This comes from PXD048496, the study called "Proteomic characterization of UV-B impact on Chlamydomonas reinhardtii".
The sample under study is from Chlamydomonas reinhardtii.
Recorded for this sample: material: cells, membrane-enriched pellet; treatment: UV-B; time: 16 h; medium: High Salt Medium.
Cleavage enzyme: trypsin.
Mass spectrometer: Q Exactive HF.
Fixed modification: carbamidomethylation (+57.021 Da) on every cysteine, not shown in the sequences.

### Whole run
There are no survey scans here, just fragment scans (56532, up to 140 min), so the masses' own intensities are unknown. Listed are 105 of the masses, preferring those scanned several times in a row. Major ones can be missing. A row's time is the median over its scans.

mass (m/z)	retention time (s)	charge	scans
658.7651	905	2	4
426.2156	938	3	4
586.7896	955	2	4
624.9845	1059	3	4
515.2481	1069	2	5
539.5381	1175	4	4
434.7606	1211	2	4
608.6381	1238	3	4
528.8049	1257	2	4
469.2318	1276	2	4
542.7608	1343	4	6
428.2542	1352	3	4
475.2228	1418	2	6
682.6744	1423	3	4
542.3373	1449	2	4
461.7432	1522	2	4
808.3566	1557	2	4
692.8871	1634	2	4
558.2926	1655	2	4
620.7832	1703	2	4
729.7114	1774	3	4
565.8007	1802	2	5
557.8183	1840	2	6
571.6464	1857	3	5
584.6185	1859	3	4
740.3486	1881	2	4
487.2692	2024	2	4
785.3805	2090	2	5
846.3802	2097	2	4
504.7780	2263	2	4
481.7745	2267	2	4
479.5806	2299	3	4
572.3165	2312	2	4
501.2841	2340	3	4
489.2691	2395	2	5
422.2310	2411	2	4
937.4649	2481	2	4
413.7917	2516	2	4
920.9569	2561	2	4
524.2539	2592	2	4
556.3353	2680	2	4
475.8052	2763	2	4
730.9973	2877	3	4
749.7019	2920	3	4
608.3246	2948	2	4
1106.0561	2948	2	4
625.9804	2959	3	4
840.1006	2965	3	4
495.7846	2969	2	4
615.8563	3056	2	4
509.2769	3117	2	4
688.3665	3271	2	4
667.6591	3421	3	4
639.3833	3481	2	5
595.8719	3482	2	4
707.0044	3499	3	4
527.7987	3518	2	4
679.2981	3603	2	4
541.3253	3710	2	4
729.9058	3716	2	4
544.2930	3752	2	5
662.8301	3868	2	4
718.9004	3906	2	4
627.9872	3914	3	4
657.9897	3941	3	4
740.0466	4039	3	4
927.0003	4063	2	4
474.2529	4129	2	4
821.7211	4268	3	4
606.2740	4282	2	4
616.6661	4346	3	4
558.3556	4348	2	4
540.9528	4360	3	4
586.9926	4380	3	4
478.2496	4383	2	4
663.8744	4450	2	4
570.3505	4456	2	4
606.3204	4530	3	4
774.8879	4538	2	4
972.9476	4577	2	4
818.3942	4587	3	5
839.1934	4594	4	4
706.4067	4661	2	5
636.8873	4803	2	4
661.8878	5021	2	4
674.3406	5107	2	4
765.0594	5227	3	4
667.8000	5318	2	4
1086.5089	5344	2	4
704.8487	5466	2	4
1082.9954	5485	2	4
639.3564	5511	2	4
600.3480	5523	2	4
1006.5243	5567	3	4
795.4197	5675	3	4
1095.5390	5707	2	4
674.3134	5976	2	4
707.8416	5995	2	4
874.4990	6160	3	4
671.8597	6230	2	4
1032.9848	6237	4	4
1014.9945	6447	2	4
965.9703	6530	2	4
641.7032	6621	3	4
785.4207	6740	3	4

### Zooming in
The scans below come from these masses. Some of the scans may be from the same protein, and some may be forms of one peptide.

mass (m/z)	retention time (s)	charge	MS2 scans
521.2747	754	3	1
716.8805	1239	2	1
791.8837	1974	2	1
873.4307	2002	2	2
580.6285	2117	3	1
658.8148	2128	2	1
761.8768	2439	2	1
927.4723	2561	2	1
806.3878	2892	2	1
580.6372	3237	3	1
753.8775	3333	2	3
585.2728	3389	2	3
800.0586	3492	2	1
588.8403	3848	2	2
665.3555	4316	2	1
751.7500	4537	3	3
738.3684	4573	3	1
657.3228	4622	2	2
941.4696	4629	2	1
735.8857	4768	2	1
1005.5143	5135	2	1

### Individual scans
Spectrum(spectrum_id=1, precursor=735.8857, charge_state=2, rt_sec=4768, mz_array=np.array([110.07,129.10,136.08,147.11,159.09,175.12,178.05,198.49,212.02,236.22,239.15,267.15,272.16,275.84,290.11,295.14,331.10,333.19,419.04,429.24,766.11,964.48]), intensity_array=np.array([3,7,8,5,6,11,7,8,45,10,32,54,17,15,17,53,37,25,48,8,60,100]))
Explained peaks: 129.10 = y1-H2O+ | 147.11 = y1+ | 159.09 = immonium W | 267.15 = a2+ | 295.14 = b2+ | 333.19 = y2+ | 964.48 = y8+
Possible identities:
* FFVLSQTDSLWK 0.90

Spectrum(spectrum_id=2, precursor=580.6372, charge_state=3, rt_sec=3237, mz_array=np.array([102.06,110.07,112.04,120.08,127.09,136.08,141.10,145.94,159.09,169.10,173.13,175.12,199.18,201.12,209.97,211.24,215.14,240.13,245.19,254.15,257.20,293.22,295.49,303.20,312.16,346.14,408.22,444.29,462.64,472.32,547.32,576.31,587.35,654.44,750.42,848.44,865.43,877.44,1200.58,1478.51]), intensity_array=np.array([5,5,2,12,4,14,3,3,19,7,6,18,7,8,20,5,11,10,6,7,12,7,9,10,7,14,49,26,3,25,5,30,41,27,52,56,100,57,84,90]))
Explained peaks: 102.06 = immonium E | 136.08 = immonium Y | 141.10 = a2+ | 169.10 = b2+ | 175.12 = y1+ | 240.13 = int(APA) | 408.22 = b5+ | 472.32 = y4+ | 576.31 = b7+ | 587.35 = y5+ | 750.42 = y6+ | 865.43 = y7+
Possible identities:
* PAPAAPAAEVDYDALIR 0.99

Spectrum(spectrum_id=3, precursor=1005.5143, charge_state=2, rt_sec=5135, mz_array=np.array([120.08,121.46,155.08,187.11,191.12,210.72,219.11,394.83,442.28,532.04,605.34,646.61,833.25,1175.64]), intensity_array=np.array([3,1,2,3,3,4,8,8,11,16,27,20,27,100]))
Explained peaks: 120.08 = immonium F | 187.11 = y2+ | 191.12 = a2+ | 219.11 = b2+ | 442.28 = y4+ | 605.34 = y5+ | 1175.64 = y10+
Possible identities:
* AFATTDLDTLVEQYRVPA 0.90

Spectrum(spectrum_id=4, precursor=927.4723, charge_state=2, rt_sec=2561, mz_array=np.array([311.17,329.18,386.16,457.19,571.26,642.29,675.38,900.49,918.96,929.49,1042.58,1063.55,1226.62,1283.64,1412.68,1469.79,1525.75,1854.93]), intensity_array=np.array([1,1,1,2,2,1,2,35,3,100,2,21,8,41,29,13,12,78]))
Explained peaks: 311.17 = b3-H2O+ | 329.18 = b3+ | 675.38 = y6+ | 900.49 = y8+ | 918.96 = p-NH3++ | 1063.55 = y9+ | 1226.62 = y10+ | 1283.64 = y11+ | 1412.68 = y12+ | 1525.75 = y13+
Possible identities:
* LSQLEGYYPQSSNVLR 0.90

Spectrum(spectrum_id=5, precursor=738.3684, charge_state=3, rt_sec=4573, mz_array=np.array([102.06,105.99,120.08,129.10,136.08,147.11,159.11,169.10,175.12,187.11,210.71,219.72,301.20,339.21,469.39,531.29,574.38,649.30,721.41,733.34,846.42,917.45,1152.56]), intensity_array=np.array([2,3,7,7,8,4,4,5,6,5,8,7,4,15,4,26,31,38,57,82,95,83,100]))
Explained peaks: 102.06 = immonium E | 169.10 = int(PA) | 175.12 = y1+ | 187.11 = a2+ | 531.29 = y4+ | 733.34 = y6+ | 846.42 = y7+ | 917.45 = y8+
Possible identities:
* VDQVNALEPAMQALSDDQLR 0.90

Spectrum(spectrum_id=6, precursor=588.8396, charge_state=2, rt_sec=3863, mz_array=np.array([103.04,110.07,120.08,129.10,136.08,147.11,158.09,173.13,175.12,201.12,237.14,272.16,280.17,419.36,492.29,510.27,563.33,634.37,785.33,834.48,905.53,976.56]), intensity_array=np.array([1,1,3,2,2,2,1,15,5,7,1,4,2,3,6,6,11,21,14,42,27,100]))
Explained peaks: 120.08 = immonium F | 158.09 = y1-NH3+ | 173.13 = a2+ | 175.12 = y1+ | 201.12 = b2+ | 272.16 = b3+ | 492.29 = y4+ | 563.33 = y5+ | 634.37 = y6+ | 834.48 = y8+ | 905.53 = y9+ | 976.56 = y10+
Possible identities:
* TVAASLAAGLFR 0.99

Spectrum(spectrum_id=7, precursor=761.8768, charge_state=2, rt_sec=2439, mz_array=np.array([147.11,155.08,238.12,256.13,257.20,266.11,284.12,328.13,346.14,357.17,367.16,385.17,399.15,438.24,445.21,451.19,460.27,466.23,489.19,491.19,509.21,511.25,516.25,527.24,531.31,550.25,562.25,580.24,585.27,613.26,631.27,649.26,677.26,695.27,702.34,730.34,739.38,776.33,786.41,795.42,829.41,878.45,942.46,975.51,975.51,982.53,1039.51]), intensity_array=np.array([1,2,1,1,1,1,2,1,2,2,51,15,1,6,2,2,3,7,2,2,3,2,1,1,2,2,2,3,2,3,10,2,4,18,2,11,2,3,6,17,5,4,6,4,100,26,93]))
Explained peaks: 147.11 = y1+ | 256.13 = a3+ | 266.11 = b3-H2O+ | 284.12 = b3+ | 328.13 = int(PM[Oxidation]T-H2O) | 346.14 = int(PM[Oxidation]T) | 357.17 = a4+ | 367.16 = b4-H2O+ | 385.17 = b4+ | 445.21 = int(TVPM[Oxidation]) | 460.27 = y4+ | 466.23 = b5-H2O+ | 509.21 = int(PM[Oxidation]TY) | 511.25 = y9-H2O++ | 531.31 = y5+ | 580.24 = int(PM[Oxidation]TYA) | 695.27 = int(PM[Oxidation]TYAD) | 795.42 = y7+ | 942.46 = y8+ | 975.51 = y9-CH4SO+ | 1039.51 = y9+
Possible identities:
* [Gln->pyro-Glu]-QTATVPM[Oxidation]TYADVVK 0.99

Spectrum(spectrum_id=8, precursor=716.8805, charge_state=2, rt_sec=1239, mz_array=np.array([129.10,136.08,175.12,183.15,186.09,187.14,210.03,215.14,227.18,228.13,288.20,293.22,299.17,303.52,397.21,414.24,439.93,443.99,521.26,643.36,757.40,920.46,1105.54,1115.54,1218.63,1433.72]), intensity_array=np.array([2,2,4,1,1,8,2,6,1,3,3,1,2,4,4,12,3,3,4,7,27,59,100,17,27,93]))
Explained peaks: 136.08 = immonium Y | 175.12 = y1+ | 186.09 = int(GQ) | 187.14 = a2+ | 215.14 = b2+ | 227.18 = int(LL) | 397.21 = y4-NH3+ | 414.24 = y4+ | 643.36 = y6+ | 757.40 = y7+ | 920.46 = y8+ | 1105.54 = y10+ | 1218.63 = y11+
Possible identities:
* TLLGQYNQTPAAR 0.99

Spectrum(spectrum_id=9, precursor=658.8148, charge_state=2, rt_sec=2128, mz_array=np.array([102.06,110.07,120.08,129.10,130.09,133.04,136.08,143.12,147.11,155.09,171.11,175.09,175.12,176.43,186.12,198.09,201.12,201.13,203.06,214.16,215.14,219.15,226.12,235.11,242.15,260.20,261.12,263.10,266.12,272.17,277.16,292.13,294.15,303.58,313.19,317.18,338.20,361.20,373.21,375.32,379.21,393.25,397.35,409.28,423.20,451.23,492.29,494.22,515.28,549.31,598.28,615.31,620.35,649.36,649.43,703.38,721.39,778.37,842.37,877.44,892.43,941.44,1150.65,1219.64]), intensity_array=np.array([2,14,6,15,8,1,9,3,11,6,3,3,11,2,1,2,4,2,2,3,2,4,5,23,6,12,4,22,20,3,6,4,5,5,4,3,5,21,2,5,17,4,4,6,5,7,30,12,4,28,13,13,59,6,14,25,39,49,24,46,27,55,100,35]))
Explained peaks: 102.06 = immonium E | 120.08 = immonium F | 129.10 = y1-H2O+ | 130.09 = y1-NH3+ | 136.08 = immonium Y | 147.11 = y1+ | 235.11 = a2+ | 263.10 = b2+ | 294.15 = y2+ | 494.22 = y4+ | 778.37 = y7-CH4SO+ | 842.37 = y7+ | 877.44 = y8-CH4SO+ | 941.44 = y8+
Possible identities:
* DFIVANYAEM[Oxidation]K 0.99
Probable second peptide in the scan: HQLIGATVGSDNKLYIIK, charge 3, m/z 657.37; its peaks: 260.20 = y2+ | 266.12 = b2+ | 379.21 = b3+ | 492.29 = b4+ | 549.31 = b5+ | 620.35 = b6+ | 649.43 = y5+ | 721.39 = b7+ | 1150.65 = y10+

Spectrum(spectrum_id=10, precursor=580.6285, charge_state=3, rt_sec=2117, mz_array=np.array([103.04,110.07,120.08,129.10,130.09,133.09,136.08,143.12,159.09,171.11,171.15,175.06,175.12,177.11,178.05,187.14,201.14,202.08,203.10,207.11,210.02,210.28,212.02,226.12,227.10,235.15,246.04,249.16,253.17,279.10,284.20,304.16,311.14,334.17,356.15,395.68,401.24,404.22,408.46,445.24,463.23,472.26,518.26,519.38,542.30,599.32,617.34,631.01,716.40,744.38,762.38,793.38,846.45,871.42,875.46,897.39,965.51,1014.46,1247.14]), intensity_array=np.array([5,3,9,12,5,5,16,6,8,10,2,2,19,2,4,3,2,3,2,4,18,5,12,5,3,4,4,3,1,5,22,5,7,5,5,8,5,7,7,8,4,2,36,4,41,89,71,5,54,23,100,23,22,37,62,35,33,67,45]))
Explained peaks: 120.08 = immonium F | 136.08 = immonium Y | 175.12 = y1+ | 226.12 = b2-NH3+ | 404.22 = y3+ | 518.26 = y4+ | 599.32 = y5-H2O+ | 617.34 = y5+ | 716.40 = y6+
Possible identities:
* KNLFDYDQVVNTQR 0.90

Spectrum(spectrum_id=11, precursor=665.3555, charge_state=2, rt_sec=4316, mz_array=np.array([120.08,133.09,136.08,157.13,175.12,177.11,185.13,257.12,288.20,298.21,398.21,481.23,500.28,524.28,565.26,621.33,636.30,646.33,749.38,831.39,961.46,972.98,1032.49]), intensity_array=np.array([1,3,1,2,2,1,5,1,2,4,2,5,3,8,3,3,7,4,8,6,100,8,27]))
Explained peaks: 157.13 = a2+ | 175.12 = y1+ | 185.13 = b2+ | 298.21 = b3+ | 481.23 = y8++ | 565.26 = y4+ | 636.30 = y5+ | 749.38 = y6+ | 961.46 = y8+ | 1032.49 = y9+
Possible identities:
* ALLAPDLAQMMR 0.99

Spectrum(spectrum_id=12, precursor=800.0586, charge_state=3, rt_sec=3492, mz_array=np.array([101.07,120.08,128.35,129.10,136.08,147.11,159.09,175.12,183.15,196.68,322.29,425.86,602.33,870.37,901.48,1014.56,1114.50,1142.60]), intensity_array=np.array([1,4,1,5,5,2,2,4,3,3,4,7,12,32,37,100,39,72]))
Explained peaks: 101.07 = immonium Q | 175.12 = y1+ | 870.37 = b9+ | 901.48 = y8+ | 1014.56 = y9+ | 1142.60 = y10+
Possible identities:
* DAHAAM[Oxidation]SAVADTVQLEEVNALAR 0.60
* none of these 0.40

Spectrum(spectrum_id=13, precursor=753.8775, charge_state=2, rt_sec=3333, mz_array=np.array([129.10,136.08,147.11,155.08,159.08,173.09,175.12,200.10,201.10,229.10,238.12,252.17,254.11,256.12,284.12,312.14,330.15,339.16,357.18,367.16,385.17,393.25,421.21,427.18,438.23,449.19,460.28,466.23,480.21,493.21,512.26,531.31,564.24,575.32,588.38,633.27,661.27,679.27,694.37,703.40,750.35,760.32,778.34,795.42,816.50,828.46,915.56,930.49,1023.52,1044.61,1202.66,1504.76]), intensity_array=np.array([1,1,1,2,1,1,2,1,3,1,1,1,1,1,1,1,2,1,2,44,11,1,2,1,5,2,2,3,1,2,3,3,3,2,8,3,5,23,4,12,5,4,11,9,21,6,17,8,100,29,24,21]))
Relative to scan 7, the neutral mass is about 16.00 Da lighter. Shared peaks include scan 7's b3+, b4+, y1+, y4+, y5+ and y7+. Shifted by that mass: scan 7's y9+ to 1023.52.
Explained peaks: 129.10 = y1-H2O+ | 136.08 = immonium Y | 147.11 = y1+ | 155.08 = int(TA-H2O) | 173.09 = int(TA) | 229.10 = int(PM) | 256.12 = a3+ | 284.12 = b3+ | 312.14 = int(PMT-H2O) | 330.15 = int(PMT) | 357.18 = a4+ | 367.16 = b4-H2O+ | 385.17 = b4+ | 460.28 = y4+ | 466.23 = b5-H2O+ | 493.21 = int(PMTY) | 512.26 = y9++ | 531.31 = y5+ | 564.24 = int(PMTYA) | 679.27 = int(PMTYAD) | 694.37 = y6+ | 795.42 = y7+ | 1023.52 = y9+
Possible identities:
* [Gln->pyro-Glu]-QTATVPMTYADVVK 0.99

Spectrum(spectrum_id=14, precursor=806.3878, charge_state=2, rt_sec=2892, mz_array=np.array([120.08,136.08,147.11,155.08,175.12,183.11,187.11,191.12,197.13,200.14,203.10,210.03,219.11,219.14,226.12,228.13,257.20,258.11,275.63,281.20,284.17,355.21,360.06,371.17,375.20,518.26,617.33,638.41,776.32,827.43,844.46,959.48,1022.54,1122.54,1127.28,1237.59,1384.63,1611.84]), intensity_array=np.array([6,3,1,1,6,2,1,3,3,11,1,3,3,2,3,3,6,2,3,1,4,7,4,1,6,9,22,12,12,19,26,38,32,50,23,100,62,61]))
Relative to scan 10, this peptide measures about 128.10 Da lighter. Recurring here: that scan's y1+, y4+ and y5+.
Explained peaks: 120.08 = immonium F | 136.08 = immonium Y | 175.12 = y1+ | 200.14 = a2+ | 228.13 = b2+ | 375.20 = b3+ | 518.26 = y4+ | 617.33 = y5+ | 827.43 = y7-NH3+ | 844.46 = y7+ | 959.48 = y8+ | 1122.54 = y9+ | 1237.59 = y10+ | 1384.63 = y11+
Possible identities:
* NLFDYDQVVNTQR 0.99

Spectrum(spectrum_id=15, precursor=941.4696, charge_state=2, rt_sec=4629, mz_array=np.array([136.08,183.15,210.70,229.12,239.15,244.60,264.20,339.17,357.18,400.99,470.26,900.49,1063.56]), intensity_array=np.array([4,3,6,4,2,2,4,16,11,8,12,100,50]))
Explained peaks: 136.08 = immonium Y | 229.12 = b2+ | 339.17 = b3-H2O+ | 357.18 = b3+ | 470.26 = b4+ | 900.49 = y8+ | 1063.56 = y9+
Possible identities:
* [Formyl]-LSQLEGYYPQSSNVLR 0.40
* none of these 0.60

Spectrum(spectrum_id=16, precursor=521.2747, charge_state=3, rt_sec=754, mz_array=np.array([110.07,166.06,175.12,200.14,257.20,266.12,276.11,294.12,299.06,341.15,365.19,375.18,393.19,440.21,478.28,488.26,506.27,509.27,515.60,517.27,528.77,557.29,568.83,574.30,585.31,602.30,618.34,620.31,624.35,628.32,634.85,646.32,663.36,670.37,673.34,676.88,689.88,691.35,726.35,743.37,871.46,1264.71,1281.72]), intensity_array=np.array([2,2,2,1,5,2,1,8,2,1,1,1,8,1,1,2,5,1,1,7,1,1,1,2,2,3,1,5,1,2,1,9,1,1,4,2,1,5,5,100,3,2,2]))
Explained peaks: 110.07 = immonium H | 166.06 = b1+ | 175.12 = y1+ | 200.14 = int(AK) | 266.12 = a2+ | 276.11 = b2-H2O+ | 294.12 = b2+ | 341.15 = int(PEN) | 365.19 = a3+ | 375.18 = b3-H2O+ | 393.19 = b3+ | 440.21 = int(PENV) | 478.28 = a4+ | 488.26 = b4-H2O+ | 506.27 = b4+ | 515.60 = p-NH3+++ | 517.27 = y4+ | 528.77 = y9++ | 585.31 = y10++ | 602.30 = b5-H2O+ | 620.31 = b5+ | 634.85 = y11++ | 646.32 = y5+ | 663.36 = a6+ | 673.34 = b6-H2O+ | 689.88 = y12-H2O++ | 691.35 = b6+ | 726.35 = y6-NH3+ | 743.37 = y6+ | 871.46 = y7+
Possible identities:
* [Formyl]-HQVLNAKPENVER 0.90

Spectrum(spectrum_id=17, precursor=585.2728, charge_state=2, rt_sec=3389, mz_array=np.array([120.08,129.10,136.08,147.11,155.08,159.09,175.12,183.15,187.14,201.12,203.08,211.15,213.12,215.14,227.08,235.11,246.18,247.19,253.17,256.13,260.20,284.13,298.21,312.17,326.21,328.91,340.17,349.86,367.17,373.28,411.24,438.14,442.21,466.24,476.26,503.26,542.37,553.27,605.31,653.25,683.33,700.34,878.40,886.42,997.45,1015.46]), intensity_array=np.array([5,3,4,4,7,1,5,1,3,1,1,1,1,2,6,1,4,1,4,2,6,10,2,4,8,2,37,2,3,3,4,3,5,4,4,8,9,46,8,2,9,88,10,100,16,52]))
Explained peaks: 120.08 = immonium F | 155.08 = b2+ | 159.09 = immonium W | 175.12 = y1+ | 235.11 = int(FS) | 256.13 = a3+ | 284.13 = b3+ | 466.24 = y4+ | 553.27 = y5+ | 683.33 = y6-NH3+ | 700.34 = y6+ | 886.42 = y7+ | 997.45 = y8-H2O+ | 1015.46 = y8+
Possible identities:
* GPEWFSSFGR 0.99

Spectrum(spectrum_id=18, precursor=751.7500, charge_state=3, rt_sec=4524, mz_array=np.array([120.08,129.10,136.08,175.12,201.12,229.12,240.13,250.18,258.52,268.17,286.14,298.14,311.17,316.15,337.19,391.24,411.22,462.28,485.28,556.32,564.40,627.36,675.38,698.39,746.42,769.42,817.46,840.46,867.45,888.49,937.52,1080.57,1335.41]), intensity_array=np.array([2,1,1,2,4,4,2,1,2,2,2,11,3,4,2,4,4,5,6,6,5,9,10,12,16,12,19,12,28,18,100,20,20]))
Explained peaks: 175.12 = y1+ | 201.12 = a2+ | 229.12 = b2+ | 240.13 = int(AAP) | 268.17 = int(PVA) | 298.14 = b3-H2O+ | 311.17 = int(AAAP) | 316.15 = b3+ | 391.24 = int(PPPV) | 411.22 = b4-H2O+ | 485.28 = y5+ | 556.32 = y6+ | 627.36 = y7+ | 698.39 = y8+ | 769.42 = y9+ | 840.46 = y10+ | 937.52 = y11+
Possible identities:
* DLSLPPPVAAAAAAAPAAAAAPAAAR 0.90

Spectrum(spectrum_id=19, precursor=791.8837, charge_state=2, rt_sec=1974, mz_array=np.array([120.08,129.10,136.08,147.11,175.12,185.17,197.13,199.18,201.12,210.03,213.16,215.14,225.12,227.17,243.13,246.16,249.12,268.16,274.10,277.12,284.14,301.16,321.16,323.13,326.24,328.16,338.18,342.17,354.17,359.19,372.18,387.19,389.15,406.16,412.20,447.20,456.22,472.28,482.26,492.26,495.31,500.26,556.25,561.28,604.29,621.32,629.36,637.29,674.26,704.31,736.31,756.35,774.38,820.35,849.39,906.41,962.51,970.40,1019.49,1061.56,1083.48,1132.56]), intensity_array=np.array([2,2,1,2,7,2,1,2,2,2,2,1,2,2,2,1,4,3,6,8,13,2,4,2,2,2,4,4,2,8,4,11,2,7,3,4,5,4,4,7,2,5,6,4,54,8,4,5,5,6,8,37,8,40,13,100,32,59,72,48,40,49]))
Explained peaks: 136.08 = immonium Y | 175.12 = y1+ | 246.16 = y2+ | 274.10 = b3+ | 359.19 = a4+ | 387.19 = b4+ | 472.28 = a5+ | 482.26 = b5-H2O+ | 500.26 = b5+ | 556.25 = y4+ | 906.41 = y9-CH4SO+ | 970.40 = y9+ | 1019.49 = y10-CH4SO+ | 1083.48 = y10+ | 1132.56 = y11-CH4SO+
Possible identities:
* GTDILLGGNADYM[Oxidation]AR 0.98

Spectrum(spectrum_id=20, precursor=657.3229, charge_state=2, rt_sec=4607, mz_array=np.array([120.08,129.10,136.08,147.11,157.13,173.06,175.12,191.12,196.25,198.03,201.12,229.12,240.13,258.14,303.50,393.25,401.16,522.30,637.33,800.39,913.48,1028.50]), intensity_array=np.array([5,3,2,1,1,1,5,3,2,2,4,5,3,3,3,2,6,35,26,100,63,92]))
Explained peaks: 120.08 = immonium F | 136.08 = immonium Y | 173.06 = b2+ | 175.12 = y1+ | 201.12 = int(SL) | 229.12 = int(DI) | 258.14 = a3+ | 401.16 = b4+ | 522.30 = y4+ | 637.33 = y5+ | 800.39 = y6+ | 913.48 = y7+ | 1028.50 = y8+
Possible identities:
* GDIDLYDSLFR 0.99

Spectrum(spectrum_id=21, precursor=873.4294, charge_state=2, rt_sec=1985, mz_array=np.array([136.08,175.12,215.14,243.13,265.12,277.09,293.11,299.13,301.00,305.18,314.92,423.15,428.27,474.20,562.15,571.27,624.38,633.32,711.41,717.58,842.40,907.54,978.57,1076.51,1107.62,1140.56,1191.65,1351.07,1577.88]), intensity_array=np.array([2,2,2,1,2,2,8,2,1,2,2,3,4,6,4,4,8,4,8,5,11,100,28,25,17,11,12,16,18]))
Explained peaks: 175.12 = y1+ | 277.09 = int(M[Oxidation]E) | 428.27 = y4+ | 474.20 = b5-H2O+ | 624.38 = y6+ | 711.41 = y7+ | 907.54 = y9+ | 978.57 = y10+ | 1107.62 = y11+
Possible identities:
* EGASFM[Oxidation]EAPVSPVGPVR 0.90

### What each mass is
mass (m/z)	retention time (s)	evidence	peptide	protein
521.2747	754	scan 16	[Formyl]-HQVLNAKPENVER	Protein translocase subunit SecA (A0A2K3D3X9)
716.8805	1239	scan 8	TLLGQYNQTPAAR	Uncharacterized protein (A0A2K3DYR4)
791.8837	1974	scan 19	GTDILLGGNADYM[Oxidation]AR	Protein translocase subunit SecA (A0A2K3D3X9)
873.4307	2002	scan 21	EGASFM[Oxidation]EAPVSPVGPVR	Uncharacterized protein (A8J9F6)
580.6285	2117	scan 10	KNLFDYDQVVNTQR	Protein translocase subunit SecA (A0A2K3D3X9)
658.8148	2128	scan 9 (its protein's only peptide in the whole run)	DFIVANYAEM[Oxidation]K	NADH:ubiquinone oxidoreductase B8 subunit (Q6V9A9) (rests on one peptide)
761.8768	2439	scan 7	[Gln->pyro-Glu]-QTATVPM[Oxidation]TYADVVK	Uncharacterized protein (A8JF47)
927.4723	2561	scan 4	LSQLEGYYPQSSNVLR	Eukaryotic translation initiation factor 3 subunit L (A0A2K3CNQ0)
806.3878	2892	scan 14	NLFDYDQVVNTQR	Protein translocase subunit SecA (A0A2K3D3X9)
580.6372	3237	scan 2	PAPAAPAAEVDYDALIR	ATP-dependent Clp protease proteolytic subunit (A8IH07)
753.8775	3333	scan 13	[Gln->pyro-Glu]-QTATVPMTYADVVK	Uncharacterized protein (A8JF47)
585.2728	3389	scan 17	GPEWFSSFGR	NADH dehydrogenase [ubiquinone] flavoprotein 1, mitochondrial (A8ICJ1)
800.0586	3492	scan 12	DAHAAM[Oxidation]SAVADTVQLEEVNALAR (uncertain)	Uncharacterized protein (A0A2K3CQG3), if the peptide is right
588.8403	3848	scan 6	TVAASLAAGLFR	Uncharacterized protein (A8JF47)
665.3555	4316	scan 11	ALLAPDLAQMMR	Protein translocase subunit SecA (A0A2K3D3X9)
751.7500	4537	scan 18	DLSLPPPVAAAAAAAPAAAAAPAAAR	Eukaryotic translation initiation factor 3 subunit L (A0A2K3CNQ0)
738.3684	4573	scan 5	VDQVNALEPAMQALSDDQLR	Protein translocase subunit SecA (A0A2K3D3X9)
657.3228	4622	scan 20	GDIDLYDSLFR	Eukaryotic translation initiation factor 3 subunit L (A0A2K3CNQ0)
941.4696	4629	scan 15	[Formyl]-LSQLEGYYPQSSNVLR (only a guess)	Eukaryotic translation initiation factor 3 subunit L (A0A2K3CNQ0), if the peptide is right
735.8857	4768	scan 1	FFVLSQTDSLWK	Protein translocase subunit SecA (A0A2K3D3X9)
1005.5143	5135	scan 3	AFATTDLDTLVEQYRVPA	ATP-dependent Clp protease proteolytic subunit (A8IH07)

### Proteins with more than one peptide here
- Scans 1, 5, 10, 11, 14, 16 and 19: 7 peptides of Protein translocase subunit SecA (CHLRE_12g517900v5, A0A2K3D3X9). These scans cover residues 90-109, 525-537, 561-575, 787-800, 810-821 and 914-925 of its 1029 residues.
- Scans 2 and 3: 2 peptides of ATP-dependent Clp protease proteolytic subunit (CHLRE_07g331500v5, A8IH07). These scans cover residues 373-389 and 398-415 of its 415 residues.
- Scans 4, 18 and 20: 3 peptides of Eukaryotic translation initiation factor 3 subunit L (CHLRE_17g697450v5, A0A2K3CNQ0). These scans cover residues 190-205, 346-356 and 504-529 of its 530 residues. Scan 15 may belong here too.
- Scans 6, 7 and 13: 2 peptides of Uncharacterized protein (CHLRE_11g467535v5, A8JF47). These scans cover residues 216-227 and 332-345 of its 416 residues.